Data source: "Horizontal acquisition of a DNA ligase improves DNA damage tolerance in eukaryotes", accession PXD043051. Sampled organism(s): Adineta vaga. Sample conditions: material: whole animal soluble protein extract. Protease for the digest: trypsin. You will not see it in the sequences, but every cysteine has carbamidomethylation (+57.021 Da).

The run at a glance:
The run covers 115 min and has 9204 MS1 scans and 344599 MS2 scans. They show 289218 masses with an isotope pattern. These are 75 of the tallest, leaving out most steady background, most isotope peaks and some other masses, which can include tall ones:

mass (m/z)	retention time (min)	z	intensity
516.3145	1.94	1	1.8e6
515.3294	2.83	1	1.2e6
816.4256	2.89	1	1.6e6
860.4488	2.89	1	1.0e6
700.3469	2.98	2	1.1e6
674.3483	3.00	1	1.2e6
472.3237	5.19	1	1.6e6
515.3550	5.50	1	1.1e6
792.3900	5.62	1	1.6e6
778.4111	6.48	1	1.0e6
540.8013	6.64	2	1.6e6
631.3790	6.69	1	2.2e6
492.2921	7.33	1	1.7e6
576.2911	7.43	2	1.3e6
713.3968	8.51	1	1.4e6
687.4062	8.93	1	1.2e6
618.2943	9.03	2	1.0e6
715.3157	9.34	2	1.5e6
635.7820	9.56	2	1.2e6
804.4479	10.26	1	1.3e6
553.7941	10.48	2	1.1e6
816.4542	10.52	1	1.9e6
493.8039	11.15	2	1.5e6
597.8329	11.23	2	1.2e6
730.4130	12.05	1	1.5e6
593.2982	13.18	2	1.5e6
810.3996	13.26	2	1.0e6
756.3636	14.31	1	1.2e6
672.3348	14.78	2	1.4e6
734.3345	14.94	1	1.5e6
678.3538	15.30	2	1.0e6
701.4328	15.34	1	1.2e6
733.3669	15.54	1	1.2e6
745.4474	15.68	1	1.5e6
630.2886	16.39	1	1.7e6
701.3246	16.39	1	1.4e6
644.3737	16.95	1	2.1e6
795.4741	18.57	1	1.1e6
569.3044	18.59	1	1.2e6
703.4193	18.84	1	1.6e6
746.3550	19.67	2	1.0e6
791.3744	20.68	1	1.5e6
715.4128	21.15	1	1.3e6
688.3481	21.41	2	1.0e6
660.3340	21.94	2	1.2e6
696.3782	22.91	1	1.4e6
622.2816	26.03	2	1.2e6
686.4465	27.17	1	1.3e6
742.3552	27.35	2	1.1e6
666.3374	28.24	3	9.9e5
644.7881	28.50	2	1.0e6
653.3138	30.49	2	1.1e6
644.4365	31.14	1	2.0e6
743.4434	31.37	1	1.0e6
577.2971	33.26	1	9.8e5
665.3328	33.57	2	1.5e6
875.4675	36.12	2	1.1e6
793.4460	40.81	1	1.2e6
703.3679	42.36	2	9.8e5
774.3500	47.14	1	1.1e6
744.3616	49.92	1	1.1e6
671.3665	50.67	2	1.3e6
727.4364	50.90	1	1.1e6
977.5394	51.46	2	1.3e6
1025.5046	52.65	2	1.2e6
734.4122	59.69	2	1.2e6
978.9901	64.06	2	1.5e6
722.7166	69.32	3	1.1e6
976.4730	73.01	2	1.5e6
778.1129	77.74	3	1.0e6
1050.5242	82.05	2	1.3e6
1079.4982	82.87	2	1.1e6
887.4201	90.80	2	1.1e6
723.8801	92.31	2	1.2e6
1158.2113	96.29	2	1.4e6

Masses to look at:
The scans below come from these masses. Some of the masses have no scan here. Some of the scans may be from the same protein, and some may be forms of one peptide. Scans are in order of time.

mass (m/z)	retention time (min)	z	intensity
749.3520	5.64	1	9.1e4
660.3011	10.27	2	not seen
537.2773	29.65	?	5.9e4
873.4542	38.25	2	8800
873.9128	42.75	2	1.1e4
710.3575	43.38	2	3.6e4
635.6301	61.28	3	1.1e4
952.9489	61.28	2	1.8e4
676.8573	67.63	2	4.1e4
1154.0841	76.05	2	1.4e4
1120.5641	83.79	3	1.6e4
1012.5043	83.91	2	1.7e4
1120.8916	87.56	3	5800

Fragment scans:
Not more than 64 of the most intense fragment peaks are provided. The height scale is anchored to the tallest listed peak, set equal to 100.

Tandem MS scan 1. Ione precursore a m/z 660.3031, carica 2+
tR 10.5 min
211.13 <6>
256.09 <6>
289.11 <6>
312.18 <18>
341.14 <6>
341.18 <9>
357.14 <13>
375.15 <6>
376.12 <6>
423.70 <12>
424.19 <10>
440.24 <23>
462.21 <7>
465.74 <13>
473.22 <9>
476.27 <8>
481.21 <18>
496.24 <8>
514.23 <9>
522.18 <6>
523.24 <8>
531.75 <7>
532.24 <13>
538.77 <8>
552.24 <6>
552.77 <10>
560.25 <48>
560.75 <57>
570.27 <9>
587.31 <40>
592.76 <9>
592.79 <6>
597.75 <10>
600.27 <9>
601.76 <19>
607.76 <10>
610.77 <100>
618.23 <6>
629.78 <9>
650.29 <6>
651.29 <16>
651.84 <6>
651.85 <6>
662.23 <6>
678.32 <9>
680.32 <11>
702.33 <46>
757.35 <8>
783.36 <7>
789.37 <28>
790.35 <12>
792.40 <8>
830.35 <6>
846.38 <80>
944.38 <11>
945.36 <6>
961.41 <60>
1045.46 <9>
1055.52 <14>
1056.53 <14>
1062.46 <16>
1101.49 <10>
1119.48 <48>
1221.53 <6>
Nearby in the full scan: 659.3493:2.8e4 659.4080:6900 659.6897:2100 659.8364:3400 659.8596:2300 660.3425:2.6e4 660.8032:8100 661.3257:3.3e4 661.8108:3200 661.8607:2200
Annotated peaks: y2 +HR at 312.18, y3 +Q at 440.24, y4 +F at 587.31, y5 +D at 702.33, y6 +S at 789.37, y7 +G at 846.38, y7 2+ at 423.70, y8 +D at 961.41, y8 2+ at 481.21, y9 +T at 1062.46, y10 +G at 1119.48, y10 2+ at 560.25, y11 2+ +T at 610.77, y4-NH3 at 570.27, y8-NH3 at 944.38, y10-H2O at 1101.49, y11-H2O 2+ at 601.76, b4-H2O at 341.18, b7-H2O at 600.27, p-H2O 2+ at 651.29, int. TGTD at 375.15, y10 2+ isotope at 560.75
Call: VTGTDGSDFQHR
Probability: 99%
Protein: Macoilin (EDS130_LOCUS14299, A0A814FYA8, Adineta ricciae)

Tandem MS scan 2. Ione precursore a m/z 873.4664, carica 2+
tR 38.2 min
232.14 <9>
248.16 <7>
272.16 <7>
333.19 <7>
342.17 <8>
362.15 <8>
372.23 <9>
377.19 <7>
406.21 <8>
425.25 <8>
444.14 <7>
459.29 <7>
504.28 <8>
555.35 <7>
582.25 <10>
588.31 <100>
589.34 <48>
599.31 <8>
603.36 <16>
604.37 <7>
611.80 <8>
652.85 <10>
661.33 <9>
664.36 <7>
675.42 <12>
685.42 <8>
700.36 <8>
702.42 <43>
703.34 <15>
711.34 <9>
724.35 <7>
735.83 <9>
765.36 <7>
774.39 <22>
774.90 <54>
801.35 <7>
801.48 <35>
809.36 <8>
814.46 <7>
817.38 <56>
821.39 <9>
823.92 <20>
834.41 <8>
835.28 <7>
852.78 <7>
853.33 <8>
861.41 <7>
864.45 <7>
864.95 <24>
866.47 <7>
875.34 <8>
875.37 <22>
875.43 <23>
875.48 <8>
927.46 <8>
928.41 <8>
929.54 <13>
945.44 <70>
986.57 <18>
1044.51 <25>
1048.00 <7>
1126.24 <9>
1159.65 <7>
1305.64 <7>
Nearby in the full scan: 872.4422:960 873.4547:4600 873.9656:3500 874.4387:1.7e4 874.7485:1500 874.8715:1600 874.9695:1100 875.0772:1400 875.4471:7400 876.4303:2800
Annotated peaks: y2 +GR at 232.14, y3 +T at 333.19, y6 +PTG at 588.31, y7 +D at 703.34, y9 +GG at 817.38, y10 +Q at 945.44, y11 +V at 1044.51, y15 2+ at 774.39, y16 2+ +V at 823.92, b5 at 589.34, b6 +I at 702.42, b7 +V at 801.48, b8 +Q at 929.54, b9 +G at 986.57, y10-NH3 at 928.41, p-H2O 2+ at 864.45, p-NH3 2+ at 864.95, int. KDFI at 504.28
Call: VVKDFIVQGGDPTGTGR
Probability: 99%
Protein: Peptidyl-prolyl cis-trans isomerase (IZO911_LOCUS37034, A0A819B610, Adineta steineri)

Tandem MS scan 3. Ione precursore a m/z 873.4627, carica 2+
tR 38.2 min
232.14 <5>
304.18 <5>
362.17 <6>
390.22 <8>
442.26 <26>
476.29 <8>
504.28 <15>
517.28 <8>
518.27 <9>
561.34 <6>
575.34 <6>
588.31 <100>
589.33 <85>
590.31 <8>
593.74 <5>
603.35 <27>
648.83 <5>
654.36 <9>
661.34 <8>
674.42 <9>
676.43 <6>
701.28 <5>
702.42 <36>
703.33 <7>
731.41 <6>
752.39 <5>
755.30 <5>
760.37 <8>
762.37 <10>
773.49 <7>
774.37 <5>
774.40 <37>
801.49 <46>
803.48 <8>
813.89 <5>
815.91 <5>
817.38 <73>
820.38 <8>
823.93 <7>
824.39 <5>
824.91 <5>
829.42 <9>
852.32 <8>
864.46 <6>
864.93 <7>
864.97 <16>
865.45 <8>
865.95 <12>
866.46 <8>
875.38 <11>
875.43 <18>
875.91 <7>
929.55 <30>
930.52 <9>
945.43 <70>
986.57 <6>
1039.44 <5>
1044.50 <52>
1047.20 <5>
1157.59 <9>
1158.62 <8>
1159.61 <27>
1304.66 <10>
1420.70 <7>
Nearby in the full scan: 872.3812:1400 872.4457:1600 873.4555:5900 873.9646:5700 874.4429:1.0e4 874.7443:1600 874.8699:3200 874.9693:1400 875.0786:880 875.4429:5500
Same precursor as scan 2 and at about the same time. The peaks in common include that scan's y2, y6, y7, y9, y10, y11, y15 2+ and y16 2+.
Annotated peaks: y2 +GR at 232.14, y4 +GT at 390.22, y6 +PT at 588.31, y7 +D at 703.33, y8 +G at 760.37, y9 +G at 817.38, y10 +Q at 945.43, y11 +V at 1044.50, y12 +I at 1157.59, y13 +F at 1304.66, y15 2+ +KD at 774.40, y16 2+ +V at 823.93, b4 at 442.26, b5 +F at 589.33, b6 +I at 702.42, b7 +V at 801.49, b8 +Q at 929.55, b9 +G at 986.57, b11 +GD at 1158.62, a5 at 561.34, a6 at 674.42, a7 at 773.49, p-H2O 2+ at 864.46, p-NH3 2+ at 864.93, int. KDFI at 504.28
Call: VVKDFIVQGGDPTGTGR
Probability: 99%
Protein: Peptidyl-prolyl cis-trans isomerase (IZO911_LOCUS37034, A0A819B610, Adineta steineri)

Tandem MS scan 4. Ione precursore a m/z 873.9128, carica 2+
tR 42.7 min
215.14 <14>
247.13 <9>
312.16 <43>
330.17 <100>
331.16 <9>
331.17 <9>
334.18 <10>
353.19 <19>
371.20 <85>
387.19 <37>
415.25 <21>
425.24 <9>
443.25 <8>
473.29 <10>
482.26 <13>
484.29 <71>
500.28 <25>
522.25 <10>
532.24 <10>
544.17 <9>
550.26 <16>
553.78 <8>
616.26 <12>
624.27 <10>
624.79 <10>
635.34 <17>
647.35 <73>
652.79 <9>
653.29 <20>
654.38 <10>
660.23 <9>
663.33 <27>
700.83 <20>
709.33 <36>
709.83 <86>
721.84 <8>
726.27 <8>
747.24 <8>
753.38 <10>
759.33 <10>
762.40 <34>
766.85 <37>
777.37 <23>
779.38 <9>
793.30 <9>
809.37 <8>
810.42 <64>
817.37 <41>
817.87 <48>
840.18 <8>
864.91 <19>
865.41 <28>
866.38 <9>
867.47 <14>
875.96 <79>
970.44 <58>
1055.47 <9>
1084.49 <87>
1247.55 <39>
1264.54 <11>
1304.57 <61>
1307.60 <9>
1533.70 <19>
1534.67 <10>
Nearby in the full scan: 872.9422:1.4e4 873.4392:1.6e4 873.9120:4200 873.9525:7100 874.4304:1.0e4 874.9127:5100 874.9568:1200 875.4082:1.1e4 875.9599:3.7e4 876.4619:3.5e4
Annotated peaks: y3 +HSK at 371.20, y4 +I at 484.29, y5 +Y at 647.35, y6 +Y at 810.42, y7 +C at 970.44, y8 +N at 1084.49, y9 +Y at 1247.55, y9 2+ at 624.27, y10 +G at 1304.57, y10 2+ at 652.79, y11 2+ +L at 709.33, y12 2+ +D at 766.85, y13 2+ +T at 817.37, b2 +IT at 215.14, b3 +D at 330.17, b4 +L at 443.25, b6 +GY at 663.33, b7 +N at 777.37, y3-H2O at 353.19, y11-NH3 2+ at 700.83, b3-H2O at 312.16, b4-H2O at 425.24, b5-H2O at 482.26, a4 at 415.25, a6 at 635.34, p-H2O 2+ at 864.91, p-NH3 2+ at 865.41, int. LGY at 334.18, int. TDLG at 387.19, y13 2+ isotope at 817.87
Call: ITDLGYNCYYIHSK
Probability: 75%

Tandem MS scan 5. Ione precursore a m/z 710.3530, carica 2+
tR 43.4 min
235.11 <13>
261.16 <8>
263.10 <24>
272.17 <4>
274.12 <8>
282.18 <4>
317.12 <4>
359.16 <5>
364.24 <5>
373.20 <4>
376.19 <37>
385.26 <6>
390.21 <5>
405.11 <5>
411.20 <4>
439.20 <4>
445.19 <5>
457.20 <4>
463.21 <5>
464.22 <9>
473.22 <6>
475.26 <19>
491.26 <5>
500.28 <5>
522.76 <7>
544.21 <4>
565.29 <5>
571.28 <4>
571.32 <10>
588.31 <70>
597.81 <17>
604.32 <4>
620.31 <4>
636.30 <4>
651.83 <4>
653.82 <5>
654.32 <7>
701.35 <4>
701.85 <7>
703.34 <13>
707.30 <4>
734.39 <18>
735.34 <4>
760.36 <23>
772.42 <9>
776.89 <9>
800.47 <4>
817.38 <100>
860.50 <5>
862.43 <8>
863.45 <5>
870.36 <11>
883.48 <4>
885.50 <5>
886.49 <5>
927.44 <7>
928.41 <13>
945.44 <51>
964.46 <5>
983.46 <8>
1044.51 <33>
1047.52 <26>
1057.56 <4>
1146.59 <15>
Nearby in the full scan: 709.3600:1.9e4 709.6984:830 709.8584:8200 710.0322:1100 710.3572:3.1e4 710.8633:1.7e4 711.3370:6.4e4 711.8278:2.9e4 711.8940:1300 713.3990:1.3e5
Against scan 3, this peptide measures about 326.22 Da lighter. Recurring here: that scan's y4, y6, y7, y8, y9, y10 and y11. Moved by the same mass: that scan's b5 to 263.10 (b2 here), b7 to 475.26 (b4 here).
Annotated peaks: y4 at 390.21, y5 +T at 491.26, y6 +P at 588.31, y7 +D at 703.34, y8 +G at 760.36, y9 +G at 817.38, y10 +Q at 945.44, y10 2+ at 473.22, y11 +V at 1044.51, y11 2+ at 522.76, b2 +DF at 263.10, b3 +I at 376.19, b4 +V at 475.26, y6-NH3 at 571.28, y10-H2O at 927.44, y10-NH3 at 928.41, y10-H2O 2+ at 464.22, a2 at 235.11, p-H2O 2+ at 701.35, p-H2O 2+ isotope at 701.85
Call: DFIVQGGDPTGTGR
Probability: 99%
Protein: Peptidyl-prolyl cis-trans isomerase (IZO911_LOCUS37034, A0A819B610, Adineta steineri)

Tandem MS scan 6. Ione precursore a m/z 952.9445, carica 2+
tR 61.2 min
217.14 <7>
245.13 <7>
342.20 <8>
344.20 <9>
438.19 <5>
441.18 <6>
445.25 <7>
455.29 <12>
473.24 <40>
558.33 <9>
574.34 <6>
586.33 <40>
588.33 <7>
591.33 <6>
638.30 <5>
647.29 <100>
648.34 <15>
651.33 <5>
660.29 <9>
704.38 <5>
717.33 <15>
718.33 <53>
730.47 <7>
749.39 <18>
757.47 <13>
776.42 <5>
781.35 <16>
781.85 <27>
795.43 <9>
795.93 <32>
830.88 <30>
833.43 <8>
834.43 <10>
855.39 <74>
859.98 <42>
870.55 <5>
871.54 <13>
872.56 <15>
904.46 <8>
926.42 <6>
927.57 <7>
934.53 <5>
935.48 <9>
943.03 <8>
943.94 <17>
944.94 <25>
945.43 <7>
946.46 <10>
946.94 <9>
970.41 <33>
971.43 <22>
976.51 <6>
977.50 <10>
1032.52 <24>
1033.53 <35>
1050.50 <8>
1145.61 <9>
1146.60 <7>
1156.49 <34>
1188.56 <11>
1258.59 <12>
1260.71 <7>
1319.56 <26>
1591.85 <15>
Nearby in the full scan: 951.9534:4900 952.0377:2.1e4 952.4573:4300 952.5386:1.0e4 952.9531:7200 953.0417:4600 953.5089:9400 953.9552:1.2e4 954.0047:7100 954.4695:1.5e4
Annotated peaks: y5 at 647.29, y6 +A at 718.33, y7 +H at 855.39, y8 +D at 970.41, y9 +W at 1156.49, y10 +Y at 1319.56, y10 2+ at 660.29, y12 2+ +EL at 781.35, y13 2+ +V at 830.88, b2 +MI at 245.13, b3 +V at 344.20, b4 +E at 473.24, b5 +L at 586.33, b6 +Y at 749.39, b7 +W at 935.48, b8 +D at 1050.50, b10 +HA at 1258.59, a2 at 217.14, a5 at 558.33, p-H2O 2+ at 943.94, int. IVE at 342.20, int. IVEL at 455.29, y12 2+ isotope at 781.85
Call: MIVELYWDHAPNTCR
Probability: 99%
Protein: a variant or close relative of Peptidyl-prolyl cis-trans isomerase (IZO911_LOCUS37034, A0A819B610, Adineta steineri)
Further peaks fit a co-eluting peptide: ALKPSFLIGAAGQGPAFTR, 2+, precursor 951.54. Ions: y5 at 591.33, y6 at 648.34, y8 at 833.43, y9 at 904.46, b9 at 927.57, y11 at 1032.52, y12 at 1145.61

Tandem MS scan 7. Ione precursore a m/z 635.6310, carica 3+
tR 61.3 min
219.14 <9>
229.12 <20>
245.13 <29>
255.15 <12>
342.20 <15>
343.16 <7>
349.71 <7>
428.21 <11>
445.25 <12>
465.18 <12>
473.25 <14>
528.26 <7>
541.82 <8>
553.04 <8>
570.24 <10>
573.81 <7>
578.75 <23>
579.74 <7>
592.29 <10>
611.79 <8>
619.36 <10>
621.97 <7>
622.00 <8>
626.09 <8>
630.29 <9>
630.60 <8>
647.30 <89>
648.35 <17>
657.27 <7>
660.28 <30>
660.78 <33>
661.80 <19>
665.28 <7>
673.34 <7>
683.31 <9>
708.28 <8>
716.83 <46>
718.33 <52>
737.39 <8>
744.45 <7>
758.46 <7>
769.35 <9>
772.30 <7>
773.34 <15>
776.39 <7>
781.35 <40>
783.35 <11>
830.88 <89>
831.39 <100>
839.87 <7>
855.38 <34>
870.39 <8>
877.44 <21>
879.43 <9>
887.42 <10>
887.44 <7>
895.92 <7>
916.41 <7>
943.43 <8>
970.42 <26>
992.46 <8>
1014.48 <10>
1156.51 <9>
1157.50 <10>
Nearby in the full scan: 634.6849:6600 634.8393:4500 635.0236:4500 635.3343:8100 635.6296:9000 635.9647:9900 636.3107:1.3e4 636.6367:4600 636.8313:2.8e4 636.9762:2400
Same neutral mass as scan 6, in a different charge state and at about the same time. Recurring here: scan 6's y5, y6, y7, y8, y9, y10 2+, y12 2+ and y13 2+.
Annotated peaks: y5 at 647.30, y6 +A at 718.33, y7 +H at 855.38, y7 2+ at 428.21, y8 +D at 970.42, y9 +W at 1156.51, y9 2+ at 578.75, y10 2+ +Y at 660.28, y11 2+ +L at 716.83, y12 2+ +E at 781.35, y13 2+ +V at 830.88, y14 2+ +I at 887.42, b2 +MI at 245.13, b4 +VE at 473.25, y9-NH3 2+ at 570.24, a4 at 445.25, int. IVE at 342.20, int. YWD at 465.18, y10 2+ isotope at 660.78, y13 2+ isotope at 831.39, y9 isotope at 1157.50
Call: MIVELYWDHAPNTCR
Probability: 99%
Protein: a variant or close relative of Peptidyl-prolyl cis-trans isomerase (IZO911_LOCUS37034, A0A819B610, Adineta steineri)

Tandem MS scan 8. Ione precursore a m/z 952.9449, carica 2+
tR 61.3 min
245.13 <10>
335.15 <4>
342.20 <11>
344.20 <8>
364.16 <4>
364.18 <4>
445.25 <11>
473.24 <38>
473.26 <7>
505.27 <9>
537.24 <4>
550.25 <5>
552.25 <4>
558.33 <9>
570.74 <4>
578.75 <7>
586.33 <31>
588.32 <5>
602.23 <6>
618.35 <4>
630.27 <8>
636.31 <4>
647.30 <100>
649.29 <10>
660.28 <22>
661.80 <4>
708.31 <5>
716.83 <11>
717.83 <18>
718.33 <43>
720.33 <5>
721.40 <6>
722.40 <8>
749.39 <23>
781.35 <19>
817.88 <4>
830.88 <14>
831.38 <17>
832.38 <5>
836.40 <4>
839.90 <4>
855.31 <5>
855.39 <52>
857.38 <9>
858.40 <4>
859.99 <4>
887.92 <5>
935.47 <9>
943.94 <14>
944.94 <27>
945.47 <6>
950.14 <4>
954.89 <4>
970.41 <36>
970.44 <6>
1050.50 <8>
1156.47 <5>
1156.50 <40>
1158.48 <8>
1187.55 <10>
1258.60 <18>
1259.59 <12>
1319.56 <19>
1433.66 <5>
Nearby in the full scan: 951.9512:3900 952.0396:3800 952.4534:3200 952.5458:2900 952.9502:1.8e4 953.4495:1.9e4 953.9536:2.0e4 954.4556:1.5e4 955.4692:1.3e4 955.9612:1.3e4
Same precursor as scan 6 and at about the same time. The peaks in common include that scan's y6, y7, y8, y9, y10, y10 2+, y12 2+ and y13 2+.
Annotated peaks: y2 +CR at 335.15, y5 +PNT at 647.30, y6 +A at 718.33, y7 +H at 855.39, y8 +D at 970.41, y9 +W at 1156.50, y9 2+ at 578.75, y10 +Y at 1319.56, y10 2+ at 660.28, y11 2+ +L at 716.83, y12 2+ +E at 781.35, y13 2+ +V at 830.88, b2 +MI at 245.13, b3 +V at 344.20, b4 +E at 473.24, b5 +L at 586.33, b6 +Y at 749.39, b7 +W at 935.47, b8 +D at 1050.50, b9 +H at 1187.55, b10 +A at 1258.60, y5-NH3 at 630.27, y11-NH3 2+ at 708.31, b14-NH3 2+ at 857.38, a4 at 445.25, a5 at 558.33, p-H2O 2+ at 943.94, int. IVE at 342.20, int. VELY at 505.27, y13 2+ isotope at 831.38
Call: MIVELYWDHAPNTCR
Probability: 99%
Protein: a variant or close relative of Peptidyl-prolyl cis-trans isomerase (IZO911_LOCUS37034, A0A819B610, Adineta steineri)

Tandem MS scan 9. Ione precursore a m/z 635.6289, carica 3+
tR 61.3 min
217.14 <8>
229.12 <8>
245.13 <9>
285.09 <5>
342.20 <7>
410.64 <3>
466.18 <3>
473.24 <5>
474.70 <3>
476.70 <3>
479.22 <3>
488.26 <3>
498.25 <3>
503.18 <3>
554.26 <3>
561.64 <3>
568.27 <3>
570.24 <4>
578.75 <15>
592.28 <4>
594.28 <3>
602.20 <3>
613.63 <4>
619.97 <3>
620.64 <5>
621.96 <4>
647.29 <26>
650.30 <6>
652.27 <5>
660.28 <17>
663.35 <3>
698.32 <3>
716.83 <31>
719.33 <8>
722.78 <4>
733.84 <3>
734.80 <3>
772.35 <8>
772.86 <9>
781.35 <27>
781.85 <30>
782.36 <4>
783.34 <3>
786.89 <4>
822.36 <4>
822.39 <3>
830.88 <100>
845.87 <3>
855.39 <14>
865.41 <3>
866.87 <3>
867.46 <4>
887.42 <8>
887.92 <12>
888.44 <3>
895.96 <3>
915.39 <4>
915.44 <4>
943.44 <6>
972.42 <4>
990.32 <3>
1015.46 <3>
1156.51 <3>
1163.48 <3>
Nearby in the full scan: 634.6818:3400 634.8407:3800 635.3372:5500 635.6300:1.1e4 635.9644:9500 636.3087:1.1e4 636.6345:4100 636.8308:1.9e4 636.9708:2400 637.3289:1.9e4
Same precursor as scan 7 and at about the same time. Shared peaks include scan 7's y7, y9, y9 2+, y10 2+, y11 2+, y12 2+, y13 2+ and y14 2+.
Annotated peaks: y5 at 647.29, y7 +HA at 855.39, y9 +WD at 1156.51, y9 2+ at 578.75, y10 2+ +Y at 660.28, y11 2+ +L at 716.83, y12 2+ +E at 781.35, y13 2+ +V at 830.88, y13 3+ at 554.26, y14 2+ +I at 887.42, b2 +MI at 245.13, b4 +VE at 473.24, b9 2+ at 594.28, y8-H2O 2+ at 476.70, y9-NH3 2+ at 570.24, y12-H2O 2+ at 772.35, y13-NH3 2+ at 822.36, a2 at 217.14, int. VE at 229.12, int. IVE at 342.20, y12 2+ isotope at 781.85, y14 2+ isotope at 887.92
Call: MIVELYWDHAPNTCR
Probability: 99%
Protein: a variant or close relative of Peptidyl-prolyl cis-trans isomerase (IZO911_LOCUS37034, A0A819B610, Adineta steineri)

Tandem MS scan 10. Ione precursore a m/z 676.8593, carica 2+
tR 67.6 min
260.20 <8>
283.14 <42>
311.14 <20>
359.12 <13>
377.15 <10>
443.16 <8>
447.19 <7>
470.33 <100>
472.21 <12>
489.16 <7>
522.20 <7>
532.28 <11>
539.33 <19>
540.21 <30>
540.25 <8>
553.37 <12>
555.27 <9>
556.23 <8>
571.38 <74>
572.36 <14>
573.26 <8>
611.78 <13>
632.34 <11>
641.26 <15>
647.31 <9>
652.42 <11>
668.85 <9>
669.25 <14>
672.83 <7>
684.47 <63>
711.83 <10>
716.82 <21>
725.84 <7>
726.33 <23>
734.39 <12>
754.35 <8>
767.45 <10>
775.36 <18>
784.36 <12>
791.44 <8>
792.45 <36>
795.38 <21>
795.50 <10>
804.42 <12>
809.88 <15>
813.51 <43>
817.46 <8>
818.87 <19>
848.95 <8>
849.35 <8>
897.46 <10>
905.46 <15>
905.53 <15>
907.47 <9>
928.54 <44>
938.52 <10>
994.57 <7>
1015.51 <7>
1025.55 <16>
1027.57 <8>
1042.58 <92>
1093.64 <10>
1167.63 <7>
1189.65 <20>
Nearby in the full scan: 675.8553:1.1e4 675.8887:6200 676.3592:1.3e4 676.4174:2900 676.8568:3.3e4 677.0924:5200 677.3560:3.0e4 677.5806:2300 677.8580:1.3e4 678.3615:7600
Annotated peaks: y4 at 470.33, y5 +T at 571.38, y6 +I at 684.47, y7 +E at 813.51, y8 +D at 928.54, y9 +N at 1042.58, y10 +F at 1189.65, b2 +YF at 311.14, b4 +ND at 540.21, b5 +E at 669.25, y5-H2O at 553.37, y7-H2O at 795.50, y9-NH3 at 1025.55, b4-H2O at 522.20, a2 at 283.14, a5 at 641.26, int. NDE at 359.12, int. FND at 377.15, int. NDEI at 472.21
Call: YFNDEITPLLK
Probability: 99%
Protein: Peptidyl-prolyl cis-trans isomerase (IZO911_LOCUS37034, A0A819B610, Adineta steineri)

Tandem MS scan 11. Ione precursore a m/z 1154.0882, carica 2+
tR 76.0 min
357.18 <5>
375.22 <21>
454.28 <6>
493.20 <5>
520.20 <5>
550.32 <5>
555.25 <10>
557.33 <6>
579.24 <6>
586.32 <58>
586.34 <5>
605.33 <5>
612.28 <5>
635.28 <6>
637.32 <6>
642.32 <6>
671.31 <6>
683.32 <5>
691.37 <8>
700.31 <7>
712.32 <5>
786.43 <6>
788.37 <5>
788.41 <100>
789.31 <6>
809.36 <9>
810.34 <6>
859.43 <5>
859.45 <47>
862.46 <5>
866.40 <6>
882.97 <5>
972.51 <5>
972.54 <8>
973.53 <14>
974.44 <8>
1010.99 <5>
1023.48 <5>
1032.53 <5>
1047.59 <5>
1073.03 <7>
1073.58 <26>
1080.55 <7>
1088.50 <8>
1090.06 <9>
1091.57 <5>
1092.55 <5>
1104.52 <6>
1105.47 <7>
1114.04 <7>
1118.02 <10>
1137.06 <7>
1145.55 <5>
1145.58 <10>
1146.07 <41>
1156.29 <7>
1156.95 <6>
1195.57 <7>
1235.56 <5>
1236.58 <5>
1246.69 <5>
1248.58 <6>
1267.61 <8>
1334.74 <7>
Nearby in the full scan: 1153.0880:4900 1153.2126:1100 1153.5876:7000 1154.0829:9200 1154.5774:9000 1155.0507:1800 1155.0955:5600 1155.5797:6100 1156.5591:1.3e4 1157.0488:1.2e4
Annotated peaks: y3 +LDK at 375.22, y6 +TQS at 691.37, y7 +P at 788.41, y8 +A at 859.45, y9 +L at 972.54, y10 +T at 1073.58, y20 2+ at 1090.06, b6 at 555.25, b7 +G at 612.28, b10 +SQF at 974.44, y19-H2O 2+ at 1032.53, b9-H2O at 809.36, b9-NH3 at 810.34, p-NH3 2+ at 1145.58
Call: AGPNTNGSQFFLTLAPTQSLDK
Probability: 90%
Protein: Peptidyl-prolyl cis-trans isomerase (IZO911_LOCUS37034, A0A819B610, Adineta steineri)

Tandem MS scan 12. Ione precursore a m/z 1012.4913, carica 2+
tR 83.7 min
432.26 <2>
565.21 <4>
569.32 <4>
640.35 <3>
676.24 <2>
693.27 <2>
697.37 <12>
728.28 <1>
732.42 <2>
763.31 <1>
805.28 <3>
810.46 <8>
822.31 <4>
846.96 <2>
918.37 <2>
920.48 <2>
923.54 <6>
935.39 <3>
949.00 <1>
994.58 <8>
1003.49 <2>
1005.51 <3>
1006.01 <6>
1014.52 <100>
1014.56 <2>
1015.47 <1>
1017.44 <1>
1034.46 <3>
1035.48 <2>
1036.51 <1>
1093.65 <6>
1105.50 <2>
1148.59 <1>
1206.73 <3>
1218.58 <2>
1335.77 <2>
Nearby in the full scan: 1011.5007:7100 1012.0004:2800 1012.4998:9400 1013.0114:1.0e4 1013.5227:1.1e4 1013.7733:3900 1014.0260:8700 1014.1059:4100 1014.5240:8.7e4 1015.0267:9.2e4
Annotated peaks: y8 at 920.48, y9 +D at 1035.48, y10 +L at 1148.59, b6 at 763.31, p-H2O 2+ at 1003.49
Call: QMCETLLLDDPIDYGLK
Probability: 90%
Protein: PIN domain-containing protein (JYZ213_LOCUS43474, A0A818VYR1, Adineta steineri)

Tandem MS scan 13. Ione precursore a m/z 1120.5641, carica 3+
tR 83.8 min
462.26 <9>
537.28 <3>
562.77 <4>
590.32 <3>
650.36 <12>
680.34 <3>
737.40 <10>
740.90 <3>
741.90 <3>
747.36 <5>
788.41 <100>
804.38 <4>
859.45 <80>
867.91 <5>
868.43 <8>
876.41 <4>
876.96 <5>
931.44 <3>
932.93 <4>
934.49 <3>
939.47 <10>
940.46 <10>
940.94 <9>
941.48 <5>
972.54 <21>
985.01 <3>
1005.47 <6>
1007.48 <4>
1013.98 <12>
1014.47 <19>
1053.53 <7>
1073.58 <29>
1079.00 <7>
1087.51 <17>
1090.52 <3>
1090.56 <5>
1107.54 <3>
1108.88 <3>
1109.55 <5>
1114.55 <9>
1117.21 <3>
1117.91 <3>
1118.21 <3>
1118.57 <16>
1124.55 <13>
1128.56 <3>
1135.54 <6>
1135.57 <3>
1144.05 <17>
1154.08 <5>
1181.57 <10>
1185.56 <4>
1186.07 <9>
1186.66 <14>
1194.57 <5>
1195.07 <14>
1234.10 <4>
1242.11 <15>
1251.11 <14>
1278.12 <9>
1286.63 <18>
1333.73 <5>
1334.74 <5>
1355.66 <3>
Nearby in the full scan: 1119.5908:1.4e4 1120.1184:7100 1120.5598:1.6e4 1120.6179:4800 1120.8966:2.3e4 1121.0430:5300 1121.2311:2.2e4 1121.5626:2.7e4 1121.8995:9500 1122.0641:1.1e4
Against scan 11, this peptide measures about 1052.51 Da heavier. Recurring here: scan 11's y7, y8, y9 and y10.
Annotated peaks: y4 at 462.26, y5 +Q at 590.32, y7 +PT at 788.41, y8 +A at 859.45, y9 +L at 972.54, y10 +T at 1073.58, y11 +L at 1186.66, y12 +F at 1333.73, y13 2+ +F at 740.90, y16 2+ +GSQ at 876.96, y21 2+ at 1118.57, y22 2+ +A at 1154.08, y26 2+ at 1355.66, b6 at 537.28, b7 +I at 650.36, b8 +S at 737.40, b9 +M at 868.43, b10 +A at 939.47, b11 +N at 1053.53, b12 +A at 1124.55, b12 2+ at 562.77, b13 +G at 1181.57, b16 2+ +PNT at 747.36, b17 2+ +N at 804.38, b19 2+ +GS at 876.41, b21 2+ +QF at 1013.98, b22 2+ +F at 1087.51, b23 2+ +L at 1144.05, b24 2+ +T at 1194.57, b25 2+ +L at 1251.11, b26 2+ +A at 1286.63, b20-H2O 2+ at 931.44, b21-NH3 2+ at 1005.47, b22-NH3 2+ at 1079.00, b23-NH3 2+ at 1135.54, b24-H2O 2+ at 1185.56, b24-NH3 2+ at 1186.07, b25-H2O 2+ at 1242.11, b26-NH3 2+ at 1278.12, p-H2O 3+ at 1114.55, b21 2+ isotope at 1014.47, b24 2+ isotope at 1195.07, y12 isotope at 1334.74
Call: HTGAGIISMANAGPNTNGSQFFLTLAPTQSLDK
Probability: 99%
Protein: Peptidyl-prolyl cis-trans isomerase (IZO911_LOCUS37034, A0A819B610, Adineta steineri)

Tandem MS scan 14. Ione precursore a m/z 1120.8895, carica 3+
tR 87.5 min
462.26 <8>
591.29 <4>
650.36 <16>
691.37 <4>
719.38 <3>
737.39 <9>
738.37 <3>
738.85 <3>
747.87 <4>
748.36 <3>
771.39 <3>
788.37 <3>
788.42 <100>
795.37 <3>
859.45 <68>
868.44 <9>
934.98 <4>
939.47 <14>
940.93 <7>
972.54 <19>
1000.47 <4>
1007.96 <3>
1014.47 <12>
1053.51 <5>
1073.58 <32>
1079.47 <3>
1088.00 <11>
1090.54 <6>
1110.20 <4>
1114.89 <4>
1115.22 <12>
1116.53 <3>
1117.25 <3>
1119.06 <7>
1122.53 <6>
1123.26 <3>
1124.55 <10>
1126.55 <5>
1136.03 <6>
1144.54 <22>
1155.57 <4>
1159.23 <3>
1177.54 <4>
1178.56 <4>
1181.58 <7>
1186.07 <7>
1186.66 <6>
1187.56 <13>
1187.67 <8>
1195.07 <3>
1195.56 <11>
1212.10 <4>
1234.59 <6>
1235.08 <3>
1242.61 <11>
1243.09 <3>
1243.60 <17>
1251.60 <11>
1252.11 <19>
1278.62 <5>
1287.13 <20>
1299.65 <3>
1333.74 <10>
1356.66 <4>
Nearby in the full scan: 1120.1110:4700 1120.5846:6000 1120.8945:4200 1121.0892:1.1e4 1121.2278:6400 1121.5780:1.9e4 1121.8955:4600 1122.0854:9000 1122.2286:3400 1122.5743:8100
Compared with scan 13, this peptide measures about 0.98 Da heavier. Recurring here: scan 13's b13, y4, y7, y8, y9, y10, y11 and y12. Shifted by that mass, divided by the ion's charge: that scan's b21 2+ to 1014.47, b22 2+ to 1088.00, b23 2+ to 1144.54, b24 2+ to 1195.07, b25 2+ to 1251.60.
Annotated peaks: y4 at 462.26, y6 +TQ at 691.37, y7 +P at 788.42, y8 +A at 859.45, y9 +L at 972.54, y10 +T at 1073.58, y11 +L at 1186.66, y12 +F at 1333.74, y20 2+ at 1090.54, y21 2+ +G at 1119.06, b7 at 650.36, b8 +S at 737.39, b9 +M at 868.44, b10 +A at 939.47, b11 +N at 1053.51, b12 +A at 1124.55, b13 +G at 1181.58, b13 2+ at 591.29, b14 +P at 1278.62, b20 2+ at 940.93, b21 2+ +F at 1014.47, b22 2+ +F at 1088.00, b23 2+ +L at 1144.54, b24 2+ +T at 1195.07, b25 2+ +L at 1251.60, b26 2+ +A at 1287.13, y7-NH3 at 771.39, b8-H2O at 719.38, b16-NH3 2+ at 738.85, b23-NH3 2+ at 1136.03, b24-H2O 2+ at 1186.07, b25-H2O 2+ at 1242.61, b25-NH3 2+ at 1243.09, p-H2O 3+ at 1114.89, p-NH3 3+ at 1115.22, b25 2+ isotope at 1252.11
Call: HTGAGIISMANAGPNTN[Deamidated]GSQFFLTLAPTQSLDK
Probability: 70%
Runners-up: HTGAGIISMANAGPN[Deamidated]TNGSQFFLTLAPTQSLDK, probability 15%; HTGAGIISMANAGPNTNGSQ[Deamidated]FFLTLAPTQSLDK, probability 5%
Localization is not certain.
Protein: Peptidyl-prolyl cis-trans isomerase (IZO911_LOCUS37034, A0A819B610, Adineta steineri)

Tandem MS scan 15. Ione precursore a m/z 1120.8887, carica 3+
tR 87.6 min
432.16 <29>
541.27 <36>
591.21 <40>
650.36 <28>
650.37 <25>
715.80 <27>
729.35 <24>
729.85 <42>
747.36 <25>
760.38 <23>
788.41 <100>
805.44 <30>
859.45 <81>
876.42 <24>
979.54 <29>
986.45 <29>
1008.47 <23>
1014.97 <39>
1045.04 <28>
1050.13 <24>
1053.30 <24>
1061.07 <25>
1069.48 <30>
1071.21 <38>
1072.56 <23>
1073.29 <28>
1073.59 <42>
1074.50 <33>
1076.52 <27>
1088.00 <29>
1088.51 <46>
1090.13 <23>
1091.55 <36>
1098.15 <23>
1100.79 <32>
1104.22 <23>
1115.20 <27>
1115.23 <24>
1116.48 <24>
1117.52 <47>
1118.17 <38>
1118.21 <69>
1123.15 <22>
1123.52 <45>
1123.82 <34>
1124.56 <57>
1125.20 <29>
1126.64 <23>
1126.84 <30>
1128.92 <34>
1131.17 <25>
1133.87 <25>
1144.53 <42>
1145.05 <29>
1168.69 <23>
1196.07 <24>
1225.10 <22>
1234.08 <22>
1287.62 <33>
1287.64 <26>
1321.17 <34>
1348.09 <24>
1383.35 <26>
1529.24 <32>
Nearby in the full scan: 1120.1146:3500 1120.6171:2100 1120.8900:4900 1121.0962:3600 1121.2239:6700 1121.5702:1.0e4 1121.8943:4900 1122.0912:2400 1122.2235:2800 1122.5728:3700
Annotated peaks: y7 at 788.41, y8 +A at 859.45, y10 +TL at 1073.59, b7 at 650.36, b12 at 1124.56, b16 2+ at 747.36, b22 2+ at 1088.00, b23 2+ +L at 1144.53, p-NH3 3+ at 1115.20, b22 2+ isotope at 1088.51
Call: HTGAGIISMANAGPNTN[Deamidated]GSQFFLTLAPTQSLDK
Probability: 40%
Runners-up: HTGAGIISMANAGPNTNGSQ[Deamidated]FFLTLAPTQSLDK, probability 10%
Localization is not certain.
Protein: Peptidyl-prolyl cis-trans isomerase (IZO911_LOCUS37034, A0A819B610, Adineta steineri), if the peptide is right

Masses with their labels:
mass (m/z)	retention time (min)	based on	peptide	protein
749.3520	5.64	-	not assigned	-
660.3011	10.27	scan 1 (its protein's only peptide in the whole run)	VTGTDGSDFQHR	Macoilin (A0A814FYA8) (rests on one peptide)
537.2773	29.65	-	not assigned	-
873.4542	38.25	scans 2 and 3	VVKDFIVQGGDPTGTGR	Peptidyl-prolyl cis-trans isomerase (A0A819B610)
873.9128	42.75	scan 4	ITDLGYNCYYIHSK (uncertain)	-
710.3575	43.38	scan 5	DFIVQGGDPTGTGR	Peptidyl-prolyl cis-trans isomerase (A0A819B610)
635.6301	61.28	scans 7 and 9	MIVELYWDHAPNTCR	a variant or close relative of Peptidyl-prolyl cis-trans isomerase (A0A819B610)
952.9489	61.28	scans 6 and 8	MIVELYWDHAPNTCR	a variant or close relative of Peptidyl-prolyl cis-trans isomerase (A0A819B610)
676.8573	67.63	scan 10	YFNDEITPLLK	Peptidyl-prolyl cis-trans isomerase (A0A819B610)
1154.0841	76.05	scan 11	AGPNTNGSQFFLTLAPTQSLDK	Peptidyl-prolyl cis-trans isomerase (A0A819B610)
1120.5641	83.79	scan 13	HTGAGIISMANAGPNTNGSQFFLTLAPTQSLDK	Peptidyl-prolyl cis-trans isomerase (A0A819B610)
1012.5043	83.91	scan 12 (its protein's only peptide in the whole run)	QMCETLLLDDPIDYGLK	PIN domain-containing protein (A0A818VYR1) (rests on one peptide)
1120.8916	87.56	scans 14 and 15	HTGAGIISMANAGPNTN[Deamidated]GSQFFLTLAPTQSLDK (site uncertain)	Peptidyl-prolyl cis-trans isomerase (A0A819B610)

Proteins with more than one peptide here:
- Scans 2, 3, 5, 6, 7, 8, 9, 10, 11, 13 and 14: 6 peptides of Peptidyl-prolyl cis-trans isomerase (IZO911_LOCUS37034, A0A819B610, Adineta steineri) or of its close relatives. Scan 15 may belong here too.